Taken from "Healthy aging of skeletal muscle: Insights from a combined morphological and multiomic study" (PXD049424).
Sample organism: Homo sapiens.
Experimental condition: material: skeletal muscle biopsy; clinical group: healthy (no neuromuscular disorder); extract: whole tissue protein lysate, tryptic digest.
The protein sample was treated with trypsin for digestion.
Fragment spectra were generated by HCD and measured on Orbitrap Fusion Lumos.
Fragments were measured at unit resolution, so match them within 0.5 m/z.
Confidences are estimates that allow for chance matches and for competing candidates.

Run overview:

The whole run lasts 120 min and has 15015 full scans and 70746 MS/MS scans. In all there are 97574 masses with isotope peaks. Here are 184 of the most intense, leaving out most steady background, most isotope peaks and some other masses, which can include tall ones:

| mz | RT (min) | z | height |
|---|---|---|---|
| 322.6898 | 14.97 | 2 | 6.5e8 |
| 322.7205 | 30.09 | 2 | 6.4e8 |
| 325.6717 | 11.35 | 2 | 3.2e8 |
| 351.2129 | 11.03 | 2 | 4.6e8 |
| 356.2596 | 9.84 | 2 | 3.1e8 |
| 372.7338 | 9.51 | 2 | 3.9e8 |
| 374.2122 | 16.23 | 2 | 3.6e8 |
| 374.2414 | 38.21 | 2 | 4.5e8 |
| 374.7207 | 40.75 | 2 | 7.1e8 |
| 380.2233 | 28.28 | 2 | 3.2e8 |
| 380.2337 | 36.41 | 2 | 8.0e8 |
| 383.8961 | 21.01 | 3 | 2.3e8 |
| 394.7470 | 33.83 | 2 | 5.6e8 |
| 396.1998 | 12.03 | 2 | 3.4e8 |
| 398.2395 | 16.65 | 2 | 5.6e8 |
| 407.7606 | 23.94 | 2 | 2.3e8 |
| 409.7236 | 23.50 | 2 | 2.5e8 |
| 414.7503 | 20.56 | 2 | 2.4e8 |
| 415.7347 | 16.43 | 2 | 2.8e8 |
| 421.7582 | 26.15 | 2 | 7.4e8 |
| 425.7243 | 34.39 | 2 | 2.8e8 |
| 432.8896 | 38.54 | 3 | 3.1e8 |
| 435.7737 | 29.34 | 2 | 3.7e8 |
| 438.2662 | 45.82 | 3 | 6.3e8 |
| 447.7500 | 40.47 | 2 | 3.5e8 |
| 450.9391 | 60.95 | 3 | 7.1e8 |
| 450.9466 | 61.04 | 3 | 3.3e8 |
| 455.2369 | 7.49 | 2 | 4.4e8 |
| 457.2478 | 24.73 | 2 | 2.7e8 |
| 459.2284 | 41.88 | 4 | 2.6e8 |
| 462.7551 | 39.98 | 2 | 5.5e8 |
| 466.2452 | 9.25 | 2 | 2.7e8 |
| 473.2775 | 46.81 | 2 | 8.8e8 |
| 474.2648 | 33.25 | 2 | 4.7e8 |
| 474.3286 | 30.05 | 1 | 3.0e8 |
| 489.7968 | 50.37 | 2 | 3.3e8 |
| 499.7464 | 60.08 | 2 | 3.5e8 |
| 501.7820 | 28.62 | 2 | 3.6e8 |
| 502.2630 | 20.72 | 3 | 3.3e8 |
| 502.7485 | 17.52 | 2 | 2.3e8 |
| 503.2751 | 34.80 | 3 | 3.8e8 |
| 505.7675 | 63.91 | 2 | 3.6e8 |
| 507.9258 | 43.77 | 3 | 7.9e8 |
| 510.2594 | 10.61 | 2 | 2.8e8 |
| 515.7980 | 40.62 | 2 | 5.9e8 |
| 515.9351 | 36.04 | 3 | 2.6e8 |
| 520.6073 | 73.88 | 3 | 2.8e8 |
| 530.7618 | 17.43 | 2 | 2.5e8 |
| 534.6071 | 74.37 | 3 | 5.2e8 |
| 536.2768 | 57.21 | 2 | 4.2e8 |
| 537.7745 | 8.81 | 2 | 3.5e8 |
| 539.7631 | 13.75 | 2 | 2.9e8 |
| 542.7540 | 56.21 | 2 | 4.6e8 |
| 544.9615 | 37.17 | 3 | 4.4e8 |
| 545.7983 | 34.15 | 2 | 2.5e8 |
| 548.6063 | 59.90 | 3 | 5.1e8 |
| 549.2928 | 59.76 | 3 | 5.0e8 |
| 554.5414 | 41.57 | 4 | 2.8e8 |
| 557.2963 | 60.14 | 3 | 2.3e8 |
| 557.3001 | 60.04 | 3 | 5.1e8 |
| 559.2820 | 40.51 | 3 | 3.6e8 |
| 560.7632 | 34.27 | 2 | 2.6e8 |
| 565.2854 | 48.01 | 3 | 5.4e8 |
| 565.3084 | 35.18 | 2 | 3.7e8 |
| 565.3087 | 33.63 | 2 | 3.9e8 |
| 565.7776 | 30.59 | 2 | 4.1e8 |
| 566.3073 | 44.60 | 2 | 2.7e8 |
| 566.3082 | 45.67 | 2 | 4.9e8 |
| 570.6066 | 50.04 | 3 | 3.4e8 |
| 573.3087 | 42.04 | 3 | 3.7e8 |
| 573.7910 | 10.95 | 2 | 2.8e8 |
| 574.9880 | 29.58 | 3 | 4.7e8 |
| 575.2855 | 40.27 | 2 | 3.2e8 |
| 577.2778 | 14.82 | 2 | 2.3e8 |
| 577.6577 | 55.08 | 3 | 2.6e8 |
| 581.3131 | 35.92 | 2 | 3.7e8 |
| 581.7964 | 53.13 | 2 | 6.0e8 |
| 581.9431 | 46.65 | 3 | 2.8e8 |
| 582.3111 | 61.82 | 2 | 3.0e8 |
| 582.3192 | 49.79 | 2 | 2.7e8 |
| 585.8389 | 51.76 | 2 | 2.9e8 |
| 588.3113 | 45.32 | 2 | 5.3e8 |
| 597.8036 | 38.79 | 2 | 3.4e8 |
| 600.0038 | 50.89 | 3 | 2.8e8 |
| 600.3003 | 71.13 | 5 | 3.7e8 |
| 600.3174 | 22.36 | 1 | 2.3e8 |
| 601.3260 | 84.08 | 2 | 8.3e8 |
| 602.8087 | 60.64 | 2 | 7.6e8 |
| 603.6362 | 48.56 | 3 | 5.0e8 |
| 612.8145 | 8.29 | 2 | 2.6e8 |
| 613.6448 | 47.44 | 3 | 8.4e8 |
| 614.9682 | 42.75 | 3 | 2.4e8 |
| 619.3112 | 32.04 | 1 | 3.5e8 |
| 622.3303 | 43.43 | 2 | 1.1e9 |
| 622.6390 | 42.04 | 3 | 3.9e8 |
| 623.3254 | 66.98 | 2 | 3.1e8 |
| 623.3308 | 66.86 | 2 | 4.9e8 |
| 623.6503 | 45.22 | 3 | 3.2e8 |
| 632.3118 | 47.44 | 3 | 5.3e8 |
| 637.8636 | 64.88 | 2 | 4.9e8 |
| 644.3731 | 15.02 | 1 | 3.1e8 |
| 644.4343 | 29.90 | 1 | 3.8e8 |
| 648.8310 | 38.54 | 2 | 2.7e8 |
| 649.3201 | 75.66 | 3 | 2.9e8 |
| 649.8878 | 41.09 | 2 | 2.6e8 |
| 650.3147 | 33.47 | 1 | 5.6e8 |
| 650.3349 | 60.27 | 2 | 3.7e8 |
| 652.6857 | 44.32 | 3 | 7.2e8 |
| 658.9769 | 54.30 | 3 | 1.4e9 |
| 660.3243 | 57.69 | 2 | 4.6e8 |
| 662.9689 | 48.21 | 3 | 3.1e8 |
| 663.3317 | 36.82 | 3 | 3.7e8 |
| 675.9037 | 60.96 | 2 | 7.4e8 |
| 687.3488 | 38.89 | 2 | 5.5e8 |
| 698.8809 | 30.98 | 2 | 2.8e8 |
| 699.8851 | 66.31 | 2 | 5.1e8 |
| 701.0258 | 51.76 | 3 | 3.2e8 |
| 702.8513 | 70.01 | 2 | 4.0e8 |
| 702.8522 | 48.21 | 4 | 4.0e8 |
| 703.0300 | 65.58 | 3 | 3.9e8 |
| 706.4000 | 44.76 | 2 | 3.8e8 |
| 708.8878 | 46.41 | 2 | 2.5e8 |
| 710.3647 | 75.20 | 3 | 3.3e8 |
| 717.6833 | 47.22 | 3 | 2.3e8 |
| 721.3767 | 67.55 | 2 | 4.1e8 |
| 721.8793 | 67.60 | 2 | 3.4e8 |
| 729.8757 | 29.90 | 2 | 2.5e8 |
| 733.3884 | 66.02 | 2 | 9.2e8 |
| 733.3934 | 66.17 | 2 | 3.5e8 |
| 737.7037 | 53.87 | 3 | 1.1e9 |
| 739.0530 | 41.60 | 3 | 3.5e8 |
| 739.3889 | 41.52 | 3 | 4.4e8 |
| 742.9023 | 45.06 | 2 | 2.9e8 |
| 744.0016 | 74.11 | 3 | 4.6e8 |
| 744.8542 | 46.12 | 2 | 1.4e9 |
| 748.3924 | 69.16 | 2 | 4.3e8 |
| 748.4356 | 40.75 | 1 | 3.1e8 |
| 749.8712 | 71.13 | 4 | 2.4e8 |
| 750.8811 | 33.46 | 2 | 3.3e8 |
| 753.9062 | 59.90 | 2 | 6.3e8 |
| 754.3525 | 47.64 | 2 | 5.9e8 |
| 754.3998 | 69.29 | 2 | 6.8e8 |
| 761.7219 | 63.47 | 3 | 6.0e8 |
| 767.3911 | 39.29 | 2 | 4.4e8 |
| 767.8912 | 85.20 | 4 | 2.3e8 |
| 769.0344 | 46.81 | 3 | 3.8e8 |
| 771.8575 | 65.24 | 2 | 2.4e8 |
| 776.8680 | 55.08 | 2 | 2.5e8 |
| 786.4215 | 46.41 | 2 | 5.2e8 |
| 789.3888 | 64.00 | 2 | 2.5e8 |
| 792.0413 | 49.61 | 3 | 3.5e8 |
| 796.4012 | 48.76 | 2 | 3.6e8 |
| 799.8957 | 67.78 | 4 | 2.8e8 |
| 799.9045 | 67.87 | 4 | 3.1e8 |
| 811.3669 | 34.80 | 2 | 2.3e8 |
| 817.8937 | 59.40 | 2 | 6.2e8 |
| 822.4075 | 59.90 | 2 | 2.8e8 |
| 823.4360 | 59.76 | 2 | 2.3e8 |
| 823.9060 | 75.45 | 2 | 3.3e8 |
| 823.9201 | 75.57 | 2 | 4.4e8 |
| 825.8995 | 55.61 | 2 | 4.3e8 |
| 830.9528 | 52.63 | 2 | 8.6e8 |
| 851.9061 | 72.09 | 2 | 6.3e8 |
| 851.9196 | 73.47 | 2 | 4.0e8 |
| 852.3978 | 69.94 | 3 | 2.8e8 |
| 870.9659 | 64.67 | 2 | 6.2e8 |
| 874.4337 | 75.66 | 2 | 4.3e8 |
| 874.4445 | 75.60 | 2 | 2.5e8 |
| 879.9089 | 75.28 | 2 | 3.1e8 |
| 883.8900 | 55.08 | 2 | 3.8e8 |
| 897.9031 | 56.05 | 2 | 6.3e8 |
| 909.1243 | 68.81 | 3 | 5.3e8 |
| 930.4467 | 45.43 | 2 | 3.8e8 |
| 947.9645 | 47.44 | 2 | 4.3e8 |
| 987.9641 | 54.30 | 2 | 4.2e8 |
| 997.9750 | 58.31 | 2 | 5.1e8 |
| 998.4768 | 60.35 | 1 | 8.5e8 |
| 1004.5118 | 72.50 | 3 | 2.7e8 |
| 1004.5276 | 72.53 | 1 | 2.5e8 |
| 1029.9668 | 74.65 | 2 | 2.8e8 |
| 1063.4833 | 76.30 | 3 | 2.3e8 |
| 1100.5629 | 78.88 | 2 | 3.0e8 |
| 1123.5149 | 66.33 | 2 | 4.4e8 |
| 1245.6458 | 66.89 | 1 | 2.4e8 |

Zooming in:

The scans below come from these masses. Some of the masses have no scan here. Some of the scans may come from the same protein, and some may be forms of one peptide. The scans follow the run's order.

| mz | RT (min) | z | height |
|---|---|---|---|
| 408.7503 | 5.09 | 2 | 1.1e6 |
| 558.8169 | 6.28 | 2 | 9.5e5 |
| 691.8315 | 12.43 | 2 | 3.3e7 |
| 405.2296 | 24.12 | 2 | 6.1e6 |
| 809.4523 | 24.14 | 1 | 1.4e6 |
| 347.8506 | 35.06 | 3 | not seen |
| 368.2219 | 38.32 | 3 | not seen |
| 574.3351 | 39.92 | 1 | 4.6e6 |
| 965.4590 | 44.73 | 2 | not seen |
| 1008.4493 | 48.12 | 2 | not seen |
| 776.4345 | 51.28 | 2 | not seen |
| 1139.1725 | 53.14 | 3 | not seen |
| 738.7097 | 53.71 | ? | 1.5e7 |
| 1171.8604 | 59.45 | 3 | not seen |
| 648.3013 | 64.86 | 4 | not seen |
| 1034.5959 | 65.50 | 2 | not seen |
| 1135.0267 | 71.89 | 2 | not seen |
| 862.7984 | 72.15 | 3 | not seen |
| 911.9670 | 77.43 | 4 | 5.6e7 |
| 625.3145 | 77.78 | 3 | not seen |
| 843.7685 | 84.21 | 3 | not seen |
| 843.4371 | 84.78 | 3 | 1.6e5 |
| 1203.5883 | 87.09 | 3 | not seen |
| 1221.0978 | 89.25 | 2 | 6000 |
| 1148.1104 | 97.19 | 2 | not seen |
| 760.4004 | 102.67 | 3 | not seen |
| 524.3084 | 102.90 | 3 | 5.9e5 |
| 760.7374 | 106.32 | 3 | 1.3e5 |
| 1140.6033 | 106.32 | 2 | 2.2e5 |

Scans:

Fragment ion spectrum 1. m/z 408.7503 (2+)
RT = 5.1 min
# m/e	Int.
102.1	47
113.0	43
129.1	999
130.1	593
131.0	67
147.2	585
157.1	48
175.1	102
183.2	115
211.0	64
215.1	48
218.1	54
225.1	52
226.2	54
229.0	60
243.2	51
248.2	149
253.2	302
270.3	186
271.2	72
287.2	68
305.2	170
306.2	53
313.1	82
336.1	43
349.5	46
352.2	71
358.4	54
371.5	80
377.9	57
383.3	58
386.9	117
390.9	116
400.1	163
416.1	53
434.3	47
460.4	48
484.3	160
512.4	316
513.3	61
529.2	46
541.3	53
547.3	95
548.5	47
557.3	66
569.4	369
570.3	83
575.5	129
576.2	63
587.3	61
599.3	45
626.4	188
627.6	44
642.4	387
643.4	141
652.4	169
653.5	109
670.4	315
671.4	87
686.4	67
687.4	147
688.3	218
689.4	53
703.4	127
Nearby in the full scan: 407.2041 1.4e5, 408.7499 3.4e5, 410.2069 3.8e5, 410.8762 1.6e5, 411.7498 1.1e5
Peptide matches:
#1 IRIEGTK	99%
From: Titin (TTN, Q8WZ42)
Peak labels: y(1) = 147.2; y(2) = 248.2; y(3) = 305.2; y(4) = 434.3; y(5) = 547.3; y(6) = 703.4; b(2) = 270.3; b(3) = 383.3; b(4) = 512.4; b(5) = 569.4; b(6) = 670.4; y(1)-18 = 129.1; b(2)-17 = 253.2; b(6)-18 = 652.4; a(4) = 484.3; precursor-18^2+ = 400.1; b(4) 13C = 513.3; b(5) 13C = 570.3; b(6) 13C = 671.4

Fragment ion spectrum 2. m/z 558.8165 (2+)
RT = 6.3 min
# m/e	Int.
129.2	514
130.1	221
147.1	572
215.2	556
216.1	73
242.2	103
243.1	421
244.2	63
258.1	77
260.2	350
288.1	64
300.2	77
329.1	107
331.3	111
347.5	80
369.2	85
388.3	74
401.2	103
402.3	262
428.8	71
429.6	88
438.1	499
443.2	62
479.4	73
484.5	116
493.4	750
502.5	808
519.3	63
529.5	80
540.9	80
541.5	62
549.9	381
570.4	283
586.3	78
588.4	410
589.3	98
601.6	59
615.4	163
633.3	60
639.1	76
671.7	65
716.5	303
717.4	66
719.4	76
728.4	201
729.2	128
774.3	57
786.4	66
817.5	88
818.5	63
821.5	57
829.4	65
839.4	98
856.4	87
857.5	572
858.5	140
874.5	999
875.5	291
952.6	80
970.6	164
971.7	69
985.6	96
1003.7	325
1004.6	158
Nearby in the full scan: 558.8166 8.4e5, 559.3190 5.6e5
Peptide matches:
#1 IEGTKGEAALK	99%
From: Titin (TTN, Q8WZ42)
Peak labels: y(1) = 147.1; y(2) = 260.2; y(3) = 331.3; y(4) = 402.3; y(6) = 588.4; y(7) = 716.5; y(8) = 817.5; y(9) = 874.5; y(9)^2+ = 438.1; y(10) = 1003.7; y(10)^2+ = 502.5; b(2) = 243.1; b(3) = 300.2; b(4) = 401.2; b(5) = 529.5; b(6) = 586.3; b(8) = 786.4; b(9) = 857.5; b(10) = 970.6; y(1)-18 = 129.2; y(2)-18 = 242.2; y(6)-18 = 570.4; y(9)-18^2+ = 428.8; y(10)-18 = 985.6; b(9)-18 = 839.4; b(10)-18 = 952.6; a(2) = 215.2; a(9) = 829.4; precursor-18^2+ = 549.9; y(6) 13C = 589.3; y(7) 13C = 717.4; b(9) 13C = 858.5; y(9) 13C = 875.5; b(10) 13C = 971.7; y(10) 13C = 1004.6

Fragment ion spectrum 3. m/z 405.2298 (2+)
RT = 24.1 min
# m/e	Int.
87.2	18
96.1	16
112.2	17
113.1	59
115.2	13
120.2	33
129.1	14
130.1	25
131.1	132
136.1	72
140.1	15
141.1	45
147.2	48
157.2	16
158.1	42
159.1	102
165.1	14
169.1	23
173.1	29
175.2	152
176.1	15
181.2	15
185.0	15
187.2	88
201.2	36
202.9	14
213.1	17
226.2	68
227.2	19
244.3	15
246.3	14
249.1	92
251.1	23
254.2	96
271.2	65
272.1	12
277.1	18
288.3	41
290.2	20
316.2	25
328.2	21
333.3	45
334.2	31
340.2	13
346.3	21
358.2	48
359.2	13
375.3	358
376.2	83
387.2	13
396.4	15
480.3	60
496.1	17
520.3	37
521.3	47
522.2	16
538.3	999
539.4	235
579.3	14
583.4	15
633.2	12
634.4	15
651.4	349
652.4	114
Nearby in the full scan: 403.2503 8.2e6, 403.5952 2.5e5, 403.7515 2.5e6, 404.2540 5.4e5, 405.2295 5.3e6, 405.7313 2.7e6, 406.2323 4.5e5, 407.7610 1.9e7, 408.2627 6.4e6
Peptide matches:
#1 GTIYSLR	99%
From: Titin (TTN, Q8WZ42)
Peak labels: y(1) = 175.2; y(2) = 288.3; y(3) = 375.3; y(4) = 538.3; y(5) = 651.4; b(2) = 159.1; y(1)-17 = 158.1; y(2)-17 = 271.2; y(3)-17 = 358.2; y(4)-18 = 520.3; y(4)-17 = 521.3; b(2)-18 = 141.1; b(3)-18 = 254.2; a(2) = 131.1; immonium Y = 136.1; y(3)-17 13C = 359.2; y(3) 13C = 376.2; y(4) 13C = 539.4; y(5) 13C = 652.4

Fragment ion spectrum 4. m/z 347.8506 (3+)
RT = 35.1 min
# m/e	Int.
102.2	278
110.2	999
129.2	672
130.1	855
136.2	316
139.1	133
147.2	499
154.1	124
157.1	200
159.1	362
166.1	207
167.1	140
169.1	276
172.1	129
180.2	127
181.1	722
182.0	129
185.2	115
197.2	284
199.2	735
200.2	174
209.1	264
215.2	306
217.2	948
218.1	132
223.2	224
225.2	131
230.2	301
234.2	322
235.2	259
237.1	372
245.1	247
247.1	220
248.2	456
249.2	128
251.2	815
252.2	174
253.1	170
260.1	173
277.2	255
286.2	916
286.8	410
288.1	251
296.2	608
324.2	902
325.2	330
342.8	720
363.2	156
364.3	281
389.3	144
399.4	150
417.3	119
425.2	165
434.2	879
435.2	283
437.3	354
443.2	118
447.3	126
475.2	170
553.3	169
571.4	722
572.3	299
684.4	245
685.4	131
Peptide matches:
#1 DELLHWTK	99%
From: Titin (TTN, Q8WZ42)
Peak labels: y(1) = 147.2; y(2) = 248.2; y(3) = 434.2; y(4) = 571.4; y(4)^2+ = 286.2; y(5) = 684.4; y(5)^2+ = 342.8; y(6)^2+ = 399.4; b(2) = 245.1; y(1)-18 = 129.2; a(2) = 217.2; immonium H = 110.2; immonium W = 159.1; y(3) 13C = 435.2; y(4) 13C = 572.3; y(5) 13C = 685.4

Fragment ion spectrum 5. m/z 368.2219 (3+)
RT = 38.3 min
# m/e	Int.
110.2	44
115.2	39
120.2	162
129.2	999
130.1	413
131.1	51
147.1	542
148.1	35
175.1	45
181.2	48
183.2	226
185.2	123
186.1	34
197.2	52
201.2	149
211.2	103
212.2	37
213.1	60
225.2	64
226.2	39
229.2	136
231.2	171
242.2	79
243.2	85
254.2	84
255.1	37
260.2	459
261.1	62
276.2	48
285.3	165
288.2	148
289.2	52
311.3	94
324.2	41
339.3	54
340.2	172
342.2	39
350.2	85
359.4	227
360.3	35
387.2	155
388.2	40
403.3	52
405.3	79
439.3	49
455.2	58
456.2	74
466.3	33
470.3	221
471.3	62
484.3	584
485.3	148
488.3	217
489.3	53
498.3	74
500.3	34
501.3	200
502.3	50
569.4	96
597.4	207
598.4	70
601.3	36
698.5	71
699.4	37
Peptide matches:
#1 EFKPIEVLK	99%
From: Titin (TTN, Q8WZ42)
Peak labels: y(1) = 147.1; y(2) = 260.2; y(3) = 359.4; y(4) = 488.3; y(5) = 601.3; y(6) = 698.5; y(6)^2+ = 350.2; b(3) = 405.3; y(1)-18 = 129.2; b(3)-18 = 387.2; b(4)-18 = 484.3; b(5)-18 = 597.4; immonium F = 120.2; y(3) 13C = 360.3; b(4)-18 13C = 485.3; y(4) 13C = 489.3; b(5)-18 13C = 598.4; y(6) 13C = 699.4

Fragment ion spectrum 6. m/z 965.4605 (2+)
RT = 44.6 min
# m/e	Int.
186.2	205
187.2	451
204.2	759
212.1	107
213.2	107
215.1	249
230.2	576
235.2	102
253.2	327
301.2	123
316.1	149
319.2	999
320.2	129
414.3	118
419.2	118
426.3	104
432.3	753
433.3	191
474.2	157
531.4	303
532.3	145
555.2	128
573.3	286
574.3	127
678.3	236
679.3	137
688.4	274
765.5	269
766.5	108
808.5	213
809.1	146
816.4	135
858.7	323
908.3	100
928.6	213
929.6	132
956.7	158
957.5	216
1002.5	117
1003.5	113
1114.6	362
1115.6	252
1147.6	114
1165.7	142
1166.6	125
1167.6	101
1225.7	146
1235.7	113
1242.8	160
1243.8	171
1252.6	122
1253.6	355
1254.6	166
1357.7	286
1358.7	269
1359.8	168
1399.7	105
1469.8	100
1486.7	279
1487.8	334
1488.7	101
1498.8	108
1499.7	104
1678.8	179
Peptide matches:
#1 DVTKEDQGEYSFVIDGK	99%
From: Titin (TTN, Q8WZ42)
Peak labels: y(2) = 204.2; y(3) = 319.2; y(4) = 432.3; y(5) = 531.4; y(6) = 678.3; y(7) = 765.5; y(8) = 928.6; y(10) = 1114.6; y(11) = 1242.8; y(12) = 1357.7; y(13) = 1486.7; y(15)^2+ = 858.7; b(2) = 215.1; b(3) = 316.1; b(5) = 573.3; b(6) = 688.4; b(7) = 816.4; b(9) = 1002.5; b(10) = 1165.7; b(11) = 1252.6; b(12) = 1399.7; b(13) = 1498.8; y(2)-18 = 186.2; y(3)-18 = 301.2; y(4)-18 = 414.3; y(11)-17 = 1225.7; b(4)-18 = 426.3; b(10)-18 = 1147.6; a(2) = 187.2; precursor-18^2+ = 956.7; y(4) 13C = 433.3; y(5) 13C = 532.3; b(5) 13C = 574.3; y(6) 13C = 679.3; y(7) 13C = 766.5; y(8) 13C = 929.6; y(10) 13C = 1115.6; b(10) 13C = 1166.6; y(12) 13C = 1358.7; b(13) 13C = 1499.7

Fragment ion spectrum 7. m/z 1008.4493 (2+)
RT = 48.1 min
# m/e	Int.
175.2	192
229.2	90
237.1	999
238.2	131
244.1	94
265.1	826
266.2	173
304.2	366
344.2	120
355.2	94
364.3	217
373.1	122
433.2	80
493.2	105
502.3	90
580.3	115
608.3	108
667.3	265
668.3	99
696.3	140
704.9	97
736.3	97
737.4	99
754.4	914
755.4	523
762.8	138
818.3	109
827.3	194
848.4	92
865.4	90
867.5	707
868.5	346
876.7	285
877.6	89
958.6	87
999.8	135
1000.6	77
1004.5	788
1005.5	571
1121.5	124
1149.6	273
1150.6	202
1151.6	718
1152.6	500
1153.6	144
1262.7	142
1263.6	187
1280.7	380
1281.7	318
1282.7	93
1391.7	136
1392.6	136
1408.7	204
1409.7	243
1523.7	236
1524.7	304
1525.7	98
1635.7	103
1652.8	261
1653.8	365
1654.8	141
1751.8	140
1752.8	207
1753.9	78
Peptide matches:
#1 TYVEDQEFHISSFEER	99%
From: Titin (TTN, Q8WZ42)
Peak labels: y(1) = 175.2; y(2) = 304.2; y(3) = 433.2; y(4) = 580.3; y(5) = 667.3; y(6) = 754.4; y(7) = 867.5; y(8) = 1004.5; y(9) = 1151.6; y(10) = 1280.7; y(11) = 1408.7; y(11)^2+ = 704.9; y(12) = 1523.7; y(13) = 1652.8; y(13)^2+ = 827.3; y(14) = 1751.8; y(14)^2+ = 876.7; b(2) = 265.1; b(3) = 364.3; b(4) = 493.2; b(5) = 608.3; b(6) = 736.3; b(7) = 865.4; b(9) = 1149.6; b(10) = 1262.7; y(6)-17 = 737.4; y(10)-17 = 1263.6; y(11)-17 = 1391.7; y(13)-17 = 1635.7; b(7)-17 = 848.4; a(2) = 237.1; a(9) = 1121.5; precursor-18^2+ = 999.8; y(5) 13C = 668.3; y(6) 13C = 755.4; y(7) 13C = 868.5; y(8) 13C = 1005.5; b(9) 13C = 1150.6; y(9) 13C = 1152.6; y(10) 13C = 1281.7; y(11)-17 13C = 1392.6

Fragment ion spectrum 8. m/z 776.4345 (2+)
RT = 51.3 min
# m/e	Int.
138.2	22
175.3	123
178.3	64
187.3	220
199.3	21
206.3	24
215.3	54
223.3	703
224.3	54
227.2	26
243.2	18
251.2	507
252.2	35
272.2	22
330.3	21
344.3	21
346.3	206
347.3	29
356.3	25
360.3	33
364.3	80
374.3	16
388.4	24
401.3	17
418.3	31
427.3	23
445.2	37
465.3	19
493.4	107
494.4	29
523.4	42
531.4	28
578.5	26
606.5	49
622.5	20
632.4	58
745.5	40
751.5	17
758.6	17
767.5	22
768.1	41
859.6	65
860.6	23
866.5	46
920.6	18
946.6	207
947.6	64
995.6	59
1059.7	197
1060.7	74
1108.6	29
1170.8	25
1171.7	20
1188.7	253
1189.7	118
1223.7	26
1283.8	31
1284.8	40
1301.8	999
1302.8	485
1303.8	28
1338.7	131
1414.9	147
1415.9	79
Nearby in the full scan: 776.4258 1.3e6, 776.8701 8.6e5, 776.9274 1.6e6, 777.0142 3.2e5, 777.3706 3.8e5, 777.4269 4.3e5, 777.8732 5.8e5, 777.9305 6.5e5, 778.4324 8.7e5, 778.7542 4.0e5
Peptide matches:
#1 HILELSNLTIQDR	90%
From: Titin (TTN, Q8WZ42)
Peak labels: y(1) = 175.3; y(3) = 418.3; y(4) = 531.4; y(5) = 632.4; y(6) = 745.5; y(7) = 859.6; y(8) = 946.6; y(9) = 1059.7; y(10) = 1188.7; y(11) = 1301.8; y(12) = 1414.9; b(2) = 251.2; b(3) = 364.3; b(4) = 493.4; b(5) = 606.5; b(8) = 920.6; y(2)-18 = 272.2; y(3)-17 = 401.3; y(10)-18 = 1170.8; y(11)-18 = 1283.8; y(11)-17 = 1284.8; b(3)-18 = 346.3; a(2) = 223.3; a(5) = 578.5; b(4) 13C = 494.4; y(7) 13C = 860.6; y(8) 13C = 947.6; y(9) 13C = 1060.7; y(10) 13C = 1189.7; y(11) 13C = 1302.8; y(12) 13C = 1415.9

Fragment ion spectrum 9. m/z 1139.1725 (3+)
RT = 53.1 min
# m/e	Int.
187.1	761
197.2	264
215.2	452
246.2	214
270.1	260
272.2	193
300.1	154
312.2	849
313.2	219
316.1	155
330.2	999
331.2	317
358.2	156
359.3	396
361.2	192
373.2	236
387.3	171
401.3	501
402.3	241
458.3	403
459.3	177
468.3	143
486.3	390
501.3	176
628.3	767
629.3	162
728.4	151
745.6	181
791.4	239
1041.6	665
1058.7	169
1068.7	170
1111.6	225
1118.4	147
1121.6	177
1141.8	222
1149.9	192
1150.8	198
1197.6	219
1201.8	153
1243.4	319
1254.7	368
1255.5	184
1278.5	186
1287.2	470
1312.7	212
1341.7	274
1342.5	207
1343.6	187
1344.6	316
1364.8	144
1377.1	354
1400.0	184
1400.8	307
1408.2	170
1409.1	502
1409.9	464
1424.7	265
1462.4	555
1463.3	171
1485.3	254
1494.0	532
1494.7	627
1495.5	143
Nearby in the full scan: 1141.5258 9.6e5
Peptide matches:
#1 LTDVGIEDSGEYM(+15.99)CEAQNEAGSDHCSSIVIVK	90%
From: Titin (TTN, Q8WZ42)
Peak labels: y(2) = 246.2; y(3) = 359.3; y(4) = 458.3; y(7) = 745.6; y(21)^2+ = 1150.8; y(23)^2+ = 1243.4; y(24)^2+ = 1287.2; y(25)^2+ = 1344.6; y(26)^2+ = 1409.1; y(28)^2+ = 1494.0; b(2) = 215.2; b(3) = 330.2; b(5) = 486.3; b(7) = 728.4; y(21)-18^2+ = 1141.8; y(28)-18^2+ = 1485.3; b(2)-18 = 197.2; b(3)-18 = 312.2; b(5)-18 = 468.3; a(2) = 187.1; a(4) = 401.3

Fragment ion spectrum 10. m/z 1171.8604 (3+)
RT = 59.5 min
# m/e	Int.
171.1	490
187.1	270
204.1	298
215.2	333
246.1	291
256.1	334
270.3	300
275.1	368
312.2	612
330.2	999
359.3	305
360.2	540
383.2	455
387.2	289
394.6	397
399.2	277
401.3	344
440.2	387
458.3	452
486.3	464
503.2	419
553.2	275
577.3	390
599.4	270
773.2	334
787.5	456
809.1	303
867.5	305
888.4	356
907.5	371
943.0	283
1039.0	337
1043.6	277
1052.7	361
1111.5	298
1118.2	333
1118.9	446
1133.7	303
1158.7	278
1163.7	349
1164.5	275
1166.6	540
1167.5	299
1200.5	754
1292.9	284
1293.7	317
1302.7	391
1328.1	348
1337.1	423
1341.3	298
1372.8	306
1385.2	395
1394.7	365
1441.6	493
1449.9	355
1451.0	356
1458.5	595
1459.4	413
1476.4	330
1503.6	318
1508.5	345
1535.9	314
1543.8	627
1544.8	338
Against scan 9, this peptide measures about 98.06 Da heavier. The peaks in common include that scan's b(2), b(3), b(5), y(2), y(3) and y(4). Shifted by that mass, divided by the ion's charge: that scan's y(26)^2+ to 1458.5.
Peptide matches:
#1 LTDVGIEDSGEYMC(+57.02)EAQNEAGSDHC(+57.02)SSIVIVK	90%
From: Titin (TTN, Q8WZ42)
Peak labels: y(2) = 246.1; y(3) = 359.3; y(4) = 458.3; y(13) = 1372.8; y(19)^2+ = 1052.7; y(20)^2+ = 1118.2; y(23)^2+ = 1292.9; y(26)^2+ = 1458.5; b(2) = 215.2; b(3) = 330.2; b(5) = 486.3; b(6) = 599.4; b(25)^2+ = 1385.2; y(19)-18^2+ = 1043.6; a(2) = 187.1

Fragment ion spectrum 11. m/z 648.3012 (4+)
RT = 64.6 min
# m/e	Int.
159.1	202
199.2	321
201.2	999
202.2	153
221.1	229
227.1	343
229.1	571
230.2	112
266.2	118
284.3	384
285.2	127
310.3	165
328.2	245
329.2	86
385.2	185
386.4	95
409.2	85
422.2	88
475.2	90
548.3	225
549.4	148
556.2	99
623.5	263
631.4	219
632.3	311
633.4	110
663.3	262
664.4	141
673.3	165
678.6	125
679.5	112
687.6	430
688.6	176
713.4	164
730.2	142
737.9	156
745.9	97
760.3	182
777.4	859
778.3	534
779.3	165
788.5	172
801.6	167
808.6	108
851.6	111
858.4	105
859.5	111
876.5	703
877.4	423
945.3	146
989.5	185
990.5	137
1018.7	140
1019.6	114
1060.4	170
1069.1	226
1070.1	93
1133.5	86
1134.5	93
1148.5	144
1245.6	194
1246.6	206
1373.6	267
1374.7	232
Peptide matches:
#1 PMPETFWFHDGQQIVNDYTHK	99%
From: Titin (TTN, Q8WZ42)
Peak labels: y(2) = 284.3; y(3) = 385.2; y(4) = 548.3; y(5) = 663.3; y(6) = 777.4; y(7) = 876.5; y(8) = 989.5; y(10) = 1245.6; y(10)^2+ = 623.5; y(14)^2+ = 851.6; y(18)^2+ = 1133.5; b(2) = 229.1; b(5) = 556.2; b(11)^2+ = 673.3; b(13)^2+ = 801.6; y(6)-17 = 760.3; a(2) = 201.2; y(7)-18 or b(14)^2+ = 858.4; immonium W = 159.1; y(5) 13C = 664.4; y(6) 13C = 778.3; y(7) 13C = 877.4; y(8) 13C = 990.5

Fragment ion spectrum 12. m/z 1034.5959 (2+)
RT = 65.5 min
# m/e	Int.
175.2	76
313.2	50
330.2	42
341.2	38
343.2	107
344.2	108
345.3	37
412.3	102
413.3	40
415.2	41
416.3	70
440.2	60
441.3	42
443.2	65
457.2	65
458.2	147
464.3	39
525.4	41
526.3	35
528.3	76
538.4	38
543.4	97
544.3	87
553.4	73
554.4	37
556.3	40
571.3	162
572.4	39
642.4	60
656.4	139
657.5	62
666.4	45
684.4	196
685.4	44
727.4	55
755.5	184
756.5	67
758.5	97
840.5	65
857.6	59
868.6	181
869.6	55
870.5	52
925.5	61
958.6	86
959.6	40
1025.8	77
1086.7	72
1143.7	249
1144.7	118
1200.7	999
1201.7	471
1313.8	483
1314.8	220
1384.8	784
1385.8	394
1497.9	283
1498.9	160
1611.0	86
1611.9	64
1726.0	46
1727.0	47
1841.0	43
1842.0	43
Peptide matches:
#1 KVDDLIALGGQTVTLQAAVR	99%
From: Titin (TTN, Q8WZ42)
Peak labels: y(1) = 175.2; y(3) = 345.3; y(4) = 416.3; y(5) = 544.3; y(7) = 758.5; y(8) = 857.6; y(9) = 958.6; y(10) = 1086.7; y(11) = 1143.7; y(12) = 1200.7; y(13) = 1313.8; y(14) = 1384.8; y(15) = 1497.9; y(16) = 1611.0; y(17) = 1726.0; y(18) = 1841.0; b(3) = 343.2; b(4) = 458.2; b(5) = 571.3; b(6) = 684.4; b(7) = 755.5; b(8) = 868.6; b(9) = 925.5; b(4)-18 = 440.2; b(5)-18 = 553.4; b(6)-18 = 666.4; a(5) = 543.4; a(6) = 656.4; a(7) = 727.4; precursor-18^2+ = 1025.8; b(6) 13C = 685.4; b(7) 13C = 756.5; b(8) 13C = 869.6; y(9) 13C = 959.6; y(11) 13C = 1144.7; y(12) 13C = 1201.7; y(13) 13C = 1314.8; y(14) 13C = 1385.8; y(15) 13C = 1498.9; y(16) 13C = 1611.9; y(17) 13C = 1727.0; y(18) 13C = 1842.0

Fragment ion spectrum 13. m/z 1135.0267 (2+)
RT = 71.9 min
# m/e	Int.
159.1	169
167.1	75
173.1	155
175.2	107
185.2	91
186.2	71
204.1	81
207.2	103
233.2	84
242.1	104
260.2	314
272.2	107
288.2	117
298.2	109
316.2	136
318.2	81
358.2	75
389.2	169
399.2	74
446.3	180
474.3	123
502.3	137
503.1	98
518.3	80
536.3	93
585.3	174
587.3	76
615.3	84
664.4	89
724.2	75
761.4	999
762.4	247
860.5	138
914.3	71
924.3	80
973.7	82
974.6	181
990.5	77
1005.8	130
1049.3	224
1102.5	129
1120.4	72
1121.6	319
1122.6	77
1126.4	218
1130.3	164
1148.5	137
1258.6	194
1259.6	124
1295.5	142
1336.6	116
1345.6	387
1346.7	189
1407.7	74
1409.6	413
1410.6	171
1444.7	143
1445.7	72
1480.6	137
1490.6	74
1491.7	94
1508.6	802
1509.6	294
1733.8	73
Peptide matches:
#1 TASFEC(+57.02)EVSHFNVPSMWLK	99%
From: Titin (TTN, Q8WZ42)
Peak labels: y(2) = 260.2; y(3) = 446.3; y(5) = 664.4; y(6) = 761.4; y(7) = 860.5; y(8) = 974.6; y(9) = 1121.6; y(10) = 1258.6; y(11) = 1345.6; y(12) = 1444.7; y(14) = 1733.8; y(17)^2+ = 1049.3; b(2) = 173.1; b(5) = 536.3; b(8) = 924.3; b(10) = 1148.5; b(11) = 1295.5; b(12) = 1409.6; b(13) = 1508.6; b(3)-18 = 242.1; b(4)-18 = 389.2; b(5)-18 = 518.3; b(13)-18 = 1490.6; a(10) = 1120.4; y(16)^2+ or b(17)^2+ = 1005.8; immonium W = 159.1; y(6) 13C = 762.4; y(9) 13C = 1122.6; y(10) 13C = 1259.6; y(11) 13C = 1346.7; b(12) 13C = 1410.6; y(12) 13C = 1445.7; b(13) 13C = 1509.6

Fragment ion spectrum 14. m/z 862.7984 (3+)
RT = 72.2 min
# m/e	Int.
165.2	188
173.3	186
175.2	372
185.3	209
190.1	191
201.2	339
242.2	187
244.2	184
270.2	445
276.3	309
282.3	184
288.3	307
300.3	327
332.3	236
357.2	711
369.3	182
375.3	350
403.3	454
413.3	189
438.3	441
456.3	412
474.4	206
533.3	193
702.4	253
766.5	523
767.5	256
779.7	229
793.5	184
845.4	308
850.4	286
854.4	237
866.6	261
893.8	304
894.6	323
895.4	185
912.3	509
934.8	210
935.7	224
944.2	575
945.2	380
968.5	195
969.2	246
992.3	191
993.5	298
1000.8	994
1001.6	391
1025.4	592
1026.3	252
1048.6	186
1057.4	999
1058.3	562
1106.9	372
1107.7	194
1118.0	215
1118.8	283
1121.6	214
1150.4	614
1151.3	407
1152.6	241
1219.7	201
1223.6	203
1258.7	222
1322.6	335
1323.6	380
Peptide matches:
#1 SSISVILTVEAVEHQVKPM(+15.99)FVEK	99%
From: Titin (TTN, Q8WZ42)
Peak labels: y(2) = 276.3; y(6) = 766.5; y(7) = 894.6; y(8) = 993.5; y(9) = 1121.6; y(10) = 1258.7; y(13)^2+ = 779.7; y(15)^2+ = 893.8; y(16)^2+ = 944.2; y(17)^2+ = 1000.8; y(18)^2+ = 1057.4; y(20)^2+ = 1150.4; b(2) = 175.2; b(3) = 288.3; b(5) = 474.4; b(3)-18 = 270.2; b(4)-18 = 357.2; b(5)-18 = 456.3; y(3) or b(4) = 375.3; y(19)^2+ or b(20)^2+ = 1106.9; y(6) 13C = 767.5; y(7) 13C = 895.4

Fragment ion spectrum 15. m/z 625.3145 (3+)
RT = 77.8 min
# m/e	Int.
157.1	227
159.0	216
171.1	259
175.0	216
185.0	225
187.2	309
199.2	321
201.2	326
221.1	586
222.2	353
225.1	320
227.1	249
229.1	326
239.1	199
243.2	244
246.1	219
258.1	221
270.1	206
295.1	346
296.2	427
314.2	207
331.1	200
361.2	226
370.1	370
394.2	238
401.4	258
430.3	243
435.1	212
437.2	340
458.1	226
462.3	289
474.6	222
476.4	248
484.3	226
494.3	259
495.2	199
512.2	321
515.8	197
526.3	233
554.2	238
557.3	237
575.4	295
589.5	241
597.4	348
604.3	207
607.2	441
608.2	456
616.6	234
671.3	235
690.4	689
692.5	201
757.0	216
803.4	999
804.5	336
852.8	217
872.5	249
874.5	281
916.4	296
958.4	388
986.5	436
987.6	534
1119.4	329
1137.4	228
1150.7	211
Peptide matches:
#1 M(+15.99)YFVNSEAILDITDVK	99%
From: Titin (TTN, Q8WZ42)
Peak labels: y(2) = 246.1; y(3) = 361.2; y(4) = 462.3; y(5) = 575.4; y(6) = 690.4; y(7) = 803.4; y(8) = 916.4; y(9) = 987.6; y(9)^2+ = 494.3; b(3) = 458.1; b(4) = 557.3; b(5) = 671.3; b(8) = 958.4; a(3) = 430.3; y(7) 13C = 804.5

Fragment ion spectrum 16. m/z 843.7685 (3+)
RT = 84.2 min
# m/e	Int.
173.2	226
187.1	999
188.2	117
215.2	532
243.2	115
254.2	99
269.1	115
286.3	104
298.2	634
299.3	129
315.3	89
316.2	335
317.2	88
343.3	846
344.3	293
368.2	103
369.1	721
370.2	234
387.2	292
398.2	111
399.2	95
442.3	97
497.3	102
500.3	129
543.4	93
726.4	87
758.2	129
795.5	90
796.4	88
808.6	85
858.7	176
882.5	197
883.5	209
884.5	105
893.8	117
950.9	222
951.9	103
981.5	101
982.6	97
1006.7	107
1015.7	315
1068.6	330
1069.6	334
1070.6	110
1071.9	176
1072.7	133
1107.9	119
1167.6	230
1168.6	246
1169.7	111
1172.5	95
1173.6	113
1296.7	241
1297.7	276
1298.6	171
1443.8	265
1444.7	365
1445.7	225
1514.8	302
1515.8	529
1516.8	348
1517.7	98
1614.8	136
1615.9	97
Peptide matches:
#1 DVTALENATVAFEVSVSHDTVPVK at M+1	25%
#2 DVTALEN(+0.98)ATVAFEVSVSHDTVPVK	5%
The extra dalton could be deamidation or an isotope peak.
From: Titin (TTN, Q8WZ42), if the peptide is right
Peak labels (best match): y(3) = 343.3; y(4) = 442.3; y(5) = 543.4; y(7) = 795.5; y(7)^2+ = 398.2; y(8) = 882.5; y(9) = 981.5; y(10) = 1068.6; y(11) = 1167.6; y(12) = 1296.7; y(13) = 1443.8; y(14) = 1514.8; y(14)^2+ = 758.2; y(17)^2+ = 893.8; y(18)^2+ = 950.9; y(20)^2+ = 1071.9; b(2) = 215.2; b(3) = 316.2; b(4) = 387.2; b(5) = 500.3; b(6)^2+ = 315.3; b(3)-18 = 298.2; b(4)-18 = 369.1; b(7)-17 = 726.4; a(2) = 187.1; b(4)-18 13C = 370.2

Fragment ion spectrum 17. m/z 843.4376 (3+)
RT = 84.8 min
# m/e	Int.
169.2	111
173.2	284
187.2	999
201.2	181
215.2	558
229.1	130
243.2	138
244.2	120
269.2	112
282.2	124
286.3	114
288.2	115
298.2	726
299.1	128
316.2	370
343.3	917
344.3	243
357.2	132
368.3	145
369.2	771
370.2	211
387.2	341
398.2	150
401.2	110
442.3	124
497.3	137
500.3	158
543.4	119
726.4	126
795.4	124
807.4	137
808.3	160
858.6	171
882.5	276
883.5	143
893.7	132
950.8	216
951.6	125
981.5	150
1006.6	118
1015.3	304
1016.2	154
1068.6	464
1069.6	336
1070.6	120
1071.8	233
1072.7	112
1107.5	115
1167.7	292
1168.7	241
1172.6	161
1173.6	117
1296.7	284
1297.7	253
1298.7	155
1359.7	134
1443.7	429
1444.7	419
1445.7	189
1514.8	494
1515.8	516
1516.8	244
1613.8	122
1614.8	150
Peptide matches:
#1 DVTALENATVAFEVSVSHDTVPVK	99%
From: Titin (TTN, Q8WZ42)
Peak labels: y(3) = 343.3; y(4) = 442.3; y(5) = 543.4; y(7) = 795.4; y(7)^2+ = 398.2; y(8) = 882.5; y(9) = 981.5; y(10) = 1068.6; y(11) = 1167.7; y(12) = 1296.7; y(13) = 1443.7; y(14) = 1514.8; y(15) = 1613.8; y(15)^2+ = 807.4; y(17)^2+ = 893.7; y(18)^2+ = 950.8; y(19)^2+ = 1015.3; y(20)^2+ = 1071.8; y(21)^2+ = 1107.5; b(2) = 215.2; b(3) = 316.2; b(4) = 387.2; b(5) = 500.3; y(2)-17 = 229.1; b(3)-18 = 298.2; b(4)-18 = 369.2; b(7)-17 = 726.4; a(2) = 187.2; a(3) = 288.2; b(4)-18 13C = 370.2; y(8) 13C = 883.5; y(10) 13C = 1069.6; y(11) 13C = 1168.7; y(12) 13C = 1297.7; y(13) 13C = 1444.7; y(14) 13C = 1515.8; y(15) 13C = 1614.8

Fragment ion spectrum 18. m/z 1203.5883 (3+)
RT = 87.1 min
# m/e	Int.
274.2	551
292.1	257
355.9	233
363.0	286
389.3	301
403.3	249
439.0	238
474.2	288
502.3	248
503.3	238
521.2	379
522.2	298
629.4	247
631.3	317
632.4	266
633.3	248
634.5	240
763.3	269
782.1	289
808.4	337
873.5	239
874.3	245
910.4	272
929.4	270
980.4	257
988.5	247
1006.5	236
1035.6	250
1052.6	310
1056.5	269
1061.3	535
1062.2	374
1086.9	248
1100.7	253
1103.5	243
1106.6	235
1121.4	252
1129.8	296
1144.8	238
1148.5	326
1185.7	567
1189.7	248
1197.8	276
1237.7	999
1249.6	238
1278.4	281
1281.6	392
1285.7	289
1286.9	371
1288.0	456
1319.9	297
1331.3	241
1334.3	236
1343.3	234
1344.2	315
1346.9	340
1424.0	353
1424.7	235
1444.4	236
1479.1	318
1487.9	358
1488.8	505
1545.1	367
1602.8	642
Peptide matches:
#1 GSFIDLEC(+57.02)IVAGSHPISIQWFKDDQEISASEK at M+2	55%
#2 GSFIDLEC(+57.02)IVAGSHPISIQ(+0.98)WFKDDQEISASEK at M+1	35%
The extra dalton could be deamidation or an isotope peak.
From: Titin (TTN, Q8WZ42)
Peak labels (best match): y(3) = 363.0; y(5) = 521.2; y(7) = 763.3; y(9) = 1006.5; y(10) = 1121.4; y(11) = 1249.6; y(18)^2+ = 1061.3; y(19)^2+ = 1129.8; y(23)^2+ = 1286.9; y(24)^2+ = 1343.3; y(26)^2+ = 1487.9; b(3) = 292.1; b(9) = 1035.6; y(8)-18 = 873.5; y(8)-17 = 874.3; y(9)-18 = 988.5; y(10)-18 = 1103.5; y(24)-18^2+ = 1334.3; b(5)-18 = 502.3

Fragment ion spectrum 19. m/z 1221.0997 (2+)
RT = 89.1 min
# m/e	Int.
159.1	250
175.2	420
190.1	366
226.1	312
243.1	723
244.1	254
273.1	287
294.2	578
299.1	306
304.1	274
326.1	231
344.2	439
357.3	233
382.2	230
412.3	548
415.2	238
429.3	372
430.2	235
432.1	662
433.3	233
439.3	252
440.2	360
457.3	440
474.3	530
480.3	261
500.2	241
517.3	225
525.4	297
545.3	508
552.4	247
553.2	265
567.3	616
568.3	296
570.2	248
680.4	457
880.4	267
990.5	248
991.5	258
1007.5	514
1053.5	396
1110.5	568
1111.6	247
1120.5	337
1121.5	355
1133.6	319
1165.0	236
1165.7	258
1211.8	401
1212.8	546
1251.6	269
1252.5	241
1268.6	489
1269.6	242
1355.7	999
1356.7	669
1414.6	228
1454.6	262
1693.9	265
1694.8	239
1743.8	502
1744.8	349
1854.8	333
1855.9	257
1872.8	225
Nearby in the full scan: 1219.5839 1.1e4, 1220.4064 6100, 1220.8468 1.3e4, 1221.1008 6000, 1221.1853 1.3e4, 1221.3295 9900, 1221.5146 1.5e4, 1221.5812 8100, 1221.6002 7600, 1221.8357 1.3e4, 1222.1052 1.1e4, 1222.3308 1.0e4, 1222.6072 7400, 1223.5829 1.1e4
Peptide matches:
#1 GTNALLQC(+57.02)EVSGTGPFEISWFK	99%
From: Titin (TTN, Q8WZ42)
Peak labels: y(2) = 294.2; y(3) = 480.3; y(4) = 567.3; y(5) = 680.4; y(8) = 1053.5; y(9) = 1110.5; y(11) = 1268.6; y(12) = 1355.7; y(13) = 1454.6; y(15) = 1743.8; b(3) = 273.1; b(4) = 344.2; b(5) = 457.3; b(6) = 570.2; y(11)-17 = 1251.6; b(4)-18 = 326.1; b(5)-18 = 439.3; b(5)-17 = 440.2; b(6)-18 = 552.4; b(6)-17 = 553.2; y(4) 13C = 568.3; y(9) 13C = 1111.6; y(11)-17 13C = 1252.5; y(11) 13C = 1269.6; y(12) 13C = 1356.7; y(15) 13C = 1744.8

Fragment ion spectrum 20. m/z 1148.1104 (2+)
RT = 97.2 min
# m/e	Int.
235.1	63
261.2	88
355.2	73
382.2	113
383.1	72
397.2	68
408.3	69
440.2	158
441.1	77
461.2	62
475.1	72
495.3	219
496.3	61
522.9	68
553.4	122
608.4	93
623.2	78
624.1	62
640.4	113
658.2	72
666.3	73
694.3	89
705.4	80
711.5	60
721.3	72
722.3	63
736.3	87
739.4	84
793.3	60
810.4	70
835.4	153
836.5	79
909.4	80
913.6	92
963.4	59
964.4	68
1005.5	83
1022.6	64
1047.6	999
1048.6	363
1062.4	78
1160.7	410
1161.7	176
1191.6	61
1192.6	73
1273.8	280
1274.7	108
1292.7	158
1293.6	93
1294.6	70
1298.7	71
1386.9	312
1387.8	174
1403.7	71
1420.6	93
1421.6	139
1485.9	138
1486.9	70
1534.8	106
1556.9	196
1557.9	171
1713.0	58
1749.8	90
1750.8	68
Peptide matches:
#1 M(+15.99)SFSNGVAVLIIPDVQISFGGK	99%
From: Titin (TTN, Q8WZ42)
Peak labels: y(3) = 261.2; y(4) = 408.3; y(5) = 495.3; y(6) = 608.4; y(7) = 736.3; y(8) = 835.4; y(10) = 1047.6; y(11) = 1160.7; y(12) = 1273.8; y(13) = 1386.9; y(13)^2+ = 694.3; y(14) = 1485.9; y(15) = 1556.9; y(17) = 1713.0; b(2) = 235.1; b(3) = 382.2; b(6) = 640.4; b(7) = 739.4; b(8) = 810.4; b(9) = 909.4; b(10) = 1022.6; b(6)-17 = 623.2; b(7)-18 = 721.3; b(8)-17 = 793.3; b(10)-17 = 1005.5; a(7) = 711.5; y(5) 13C = 496.3; y(8) 13C = 836.5; y(10) 13C = 1048.6; y(11) 13C = 1161.7; y(12) 13C = 1274.7; y(13) 13C = 1387.8; y(14) 13C = 1486.9; y(15) 13C = 1557.9

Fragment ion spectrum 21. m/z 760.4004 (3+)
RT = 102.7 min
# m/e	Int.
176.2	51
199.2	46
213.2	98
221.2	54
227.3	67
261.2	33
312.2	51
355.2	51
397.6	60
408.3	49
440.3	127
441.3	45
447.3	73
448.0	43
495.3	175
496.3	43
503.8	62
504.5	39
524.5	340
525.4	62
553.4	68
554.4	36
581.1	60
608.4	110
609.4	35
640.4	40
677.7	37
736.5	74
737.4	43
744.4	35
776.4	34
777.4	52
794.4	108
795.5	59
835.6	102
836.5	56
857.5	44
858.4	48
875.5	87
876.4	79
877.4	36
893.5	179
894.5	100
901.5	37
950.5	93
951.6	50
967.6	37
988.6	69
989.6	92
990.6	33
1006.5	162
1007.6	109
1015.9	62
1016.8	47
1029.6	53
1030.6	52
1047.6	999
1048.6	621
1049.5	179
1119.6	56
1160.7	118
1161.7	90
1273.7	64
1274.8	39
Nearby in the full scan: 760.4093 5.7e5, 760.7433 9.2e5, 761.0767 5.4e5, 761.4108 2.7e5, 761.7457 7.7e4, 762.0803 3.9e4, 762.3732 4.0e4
Against scan 20, this peptide measures about 16.03 Da lighter. Recurring here: scan 20's y(4), y(5), y(6), y(7), y(8), y(10), y(11) and y(12). Shifted by that mass: scan 20's b(8) to 794.4, b(9) to 893.5, b(10) to 1006.5.
Peptide matches:
#1 MSFSNGVAVLIIPDVQISFGGK	90%
From: Titin (TTN, Q8WZ42)
Peak labels: y(3) = 261.2; y(4) = 408.3; y(5) = 495.3; y(6) = 608.4; y(7) = 736.5; y(8) = 835.6; y(9) = 950.5; y(10) = 1047.6; y(10)^2+ = 524.5; y(11) = 1160.7; y(11)^2+ = 581.1; y(12) = 1273.7; b(8) = 794.4; b(9) = 893.5; b(10) = 1006.5; b(11) = 1119.6; b(8)-18 = 776.4; b(8)-17 = 777.4; b(9)-18 = 875.5; b(10)-18 = 988.6; b(10)-17 = 989.6; y(5) 13C = 496.3; y(6) 13C = 609.4; y(7) 13C = 737.4; b(8) 13C = 795.5; b(9) 13C = 894.5; y(9) 13C = 951.6; b(10)-17 13C = 990.6; b(10) 13C = 1007.6; y(10) 13C = 1048.6; y(11) 13C = 1161.7; y(12) 13C = 1274.8

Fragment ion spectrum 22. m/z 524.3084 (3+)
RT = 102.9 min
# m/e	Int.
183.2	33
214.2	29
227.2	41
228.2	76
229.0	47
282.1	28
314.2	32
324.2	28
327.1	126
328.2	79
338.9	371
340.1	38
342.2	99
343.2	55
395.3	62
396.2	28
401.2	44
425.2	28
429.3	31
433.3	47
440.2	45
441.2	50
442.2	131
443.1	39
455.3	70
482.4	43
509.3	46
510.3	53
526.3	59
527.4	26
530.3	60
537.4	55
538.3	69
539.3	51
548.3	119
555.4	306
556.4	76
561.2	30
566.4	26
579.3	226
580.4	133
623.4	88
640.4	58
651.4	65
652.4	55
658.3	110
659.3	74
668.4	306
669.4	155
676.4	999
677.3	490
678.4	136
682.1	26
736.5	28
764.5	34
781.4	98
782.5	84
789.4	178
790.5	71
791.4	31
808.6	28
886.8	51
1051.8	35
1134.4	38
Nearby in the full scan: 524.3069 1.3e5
Peptide matches:
#1 IN(+0.98)VLDLIIPPSFTK	80%
From: Titin (TTN, Q8WZ42), if the peptide is right
Peak labels: y(5) = 579.3; y(6) = 676.4; y(6)^2+ = 338.9; y(7) = 789.4; b(4) = 441.2; y(6)-18 = 658.3; b(5)-18 = 538.3; b(6)-18 = 651.4; y(6) 13C = 677.3; y(7) 13C = 790.5

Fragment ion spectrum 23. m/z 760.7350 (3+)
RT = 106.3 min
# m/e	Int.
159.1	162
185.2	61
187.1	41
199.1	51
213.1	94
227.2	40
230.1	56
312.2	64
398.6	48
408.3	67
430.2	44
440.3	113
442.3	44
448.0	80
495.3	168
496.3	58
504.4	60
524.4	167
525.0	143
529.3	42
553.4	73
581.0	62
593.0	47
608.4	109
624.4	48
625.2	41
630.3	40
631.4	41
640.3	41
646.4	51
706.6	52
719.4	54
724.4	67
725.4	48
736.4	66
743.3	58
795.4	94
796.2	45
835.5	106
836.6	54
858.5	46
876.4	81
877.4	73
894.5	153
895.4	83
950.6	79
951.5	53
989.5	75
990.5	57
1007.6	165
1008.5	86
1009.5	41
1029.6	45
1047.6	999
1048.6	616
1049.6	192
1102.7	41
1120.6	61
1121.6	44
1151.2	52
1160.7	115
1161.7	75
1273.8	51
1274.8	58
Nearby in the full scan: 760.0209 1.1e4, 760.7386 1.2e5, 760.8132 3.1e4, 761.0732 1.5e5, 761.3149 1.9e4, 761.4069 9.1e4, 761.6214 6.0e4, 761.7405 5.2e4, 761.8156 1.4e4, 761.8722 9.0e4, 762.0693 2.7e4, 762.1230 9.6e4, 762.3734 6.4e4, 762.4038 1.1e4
Relative to scan 21, this peptide measures about 1.00 Da heavier. Recurring here: scan 21's y(7), y(8), y(9), y(10), y(10)^2+, y(11), y(11)^2+ and y(12).
Peptide matches:
#1 MSFSN(+0.98)GVAVLIIPDVQISFGGK	90%
From: Titin (TTN, Q8WZ42)
Peak labels: y(4) = 408.3; y(5) = 495.3; y(6) = 608.4; y(7) = 736.4; y(8) = 835.5; y(9) = 950.6; y(10) = 1047.6; y(10)^2+ = 524.4; y(11) = 1160.7; y(11)^2+ = 581.0; y(12) = 1273.8; b(7) = 724.4; b(8) = 795.4; b(9) = 894.5; b(10) = 1007.6; b(11) = 1120.6; y(2)-17 = 187.1; y(7)-17 = 719.4; y(10)-18 = 1029.6; b(9)-18 = 876.4; b(10)-18 = 989.5; y(5) 13C = 496.3; b(8) 13C = 796.2; y(8) 13C = 836.6; b(9) 13C = 895.4; y(9) 13C = 951.5; b(10) 13C = 1008.5; y(10) 13C = 1048.6; b(11) 13C = 1121.6; y(11) 13C = 1161.7

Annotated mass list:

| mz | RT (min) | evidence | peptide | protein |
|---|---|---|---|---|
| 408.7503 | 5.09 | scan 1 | IRIEGTK | TTN |
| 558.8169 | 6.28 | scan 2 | IEGTKGEAALK | TTN |
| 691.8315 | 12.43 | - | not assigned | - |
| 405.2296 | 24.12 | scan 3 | GTIYSLR | TTN |
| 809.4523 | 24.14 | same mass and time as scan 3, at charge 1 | GTIYSLR | TTN |
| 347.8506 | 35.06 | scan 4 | DELLHWTK | TTN |
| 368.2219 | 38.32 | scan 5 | EFKPIEVLK | TTN |
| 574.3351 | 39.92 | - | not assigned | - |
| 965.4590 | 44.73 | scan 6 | DVTKEDQGEYSFVIDGK | TTN |
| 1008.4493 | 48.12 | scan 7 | TYVEDQEFHISSFEER | TTN |
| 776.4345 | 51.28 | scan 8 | HILELSNLTIQDR | TTN |
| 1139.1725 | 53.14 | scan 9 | LTDVGIEDSGEYM(+15.99)CEAQNEAGSDHCSSIVIVK | TTN |
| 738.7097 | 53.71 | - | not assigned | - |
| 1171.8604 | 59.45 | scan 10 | LTDVGIEDSGEYMC(+57.02)EAQNEAGSDHC(+57.02)SSIVIVK | TTN |
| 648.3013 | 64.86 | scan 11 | PMPETFWFHDGQQIVNDYTHK | TTN |
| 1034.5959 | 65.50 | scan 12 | KVDDLIALGGQTVTLQAAVR | TTN |
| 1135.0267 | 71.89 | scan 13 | TASFEC(+57.02)EVSHFNVPSMWLK | TTN |
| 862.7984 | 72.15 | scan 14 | SSISVILTVEAVEHQVKPM(+15.99)FVEK | TTN |
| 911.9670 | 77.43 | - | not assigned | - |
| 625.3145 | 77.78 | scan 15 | M(+15.99)YFVNSEAILDITDVK | TTN |
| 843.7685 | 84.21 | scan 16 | DVTALENATVAFEVSVSHDTVPVK at M+1 (only a guess) | TTN, if the peptide is right |
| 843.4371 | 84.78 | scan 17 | DVTALENATVAFEVSVSHDTVPVK | TTN |
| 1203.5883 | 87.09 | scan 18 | GSFIDLEC(+57.02)IVAGSHPISIQWFKDDQEISASEK at M+2 (uncertain) | TTN |
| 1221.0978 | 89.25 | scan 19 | GTNALLQC(+57.02)EVSGTGPFEISWFK | TTN |
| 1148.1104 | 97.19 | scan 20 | M(+15.99)SFSNGVAVLIIPDVQISFGGK | TTN |
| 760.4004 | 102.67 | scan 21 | MSFSNGVAVLIIPDVQISFGGK | TTN |
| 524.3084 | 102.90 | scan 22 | IN(+0.98)VLDLIIPPSFTK (uncertain) | TTN, if the peptide is right |
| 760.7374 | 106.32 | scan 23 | MSFSN(+0.98)GVAVLIIPDVQISFGGK | TTN |
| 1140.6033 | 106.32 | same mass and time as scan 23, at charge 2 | MSFSN(+0.98)GVAVLIIPDVQISFGGK | TTN |

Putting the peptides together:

- Scans 1, 2, 3, 4, 5, 6, 7, 8, 9, 10, 11, 12, 13, 14, 15, 17, 18, 19, 20, 21 and 23: 18 peptides of Titin (TTN, Q8WZ42). These scans cover residues 1238-1253, 1484-1504, 1539-1561, 1604-1616, 2036-2043, 2327-2343, 2759-2765, 2803-2826, 2898-2916, 4533-4545, 4713-4728, 4772-4793, 4856-4875, 4899-4920, 5286-5317, 5325-5333 and 5616-5647 of its 34350 residues. Scans 16 and 22 may belong here too.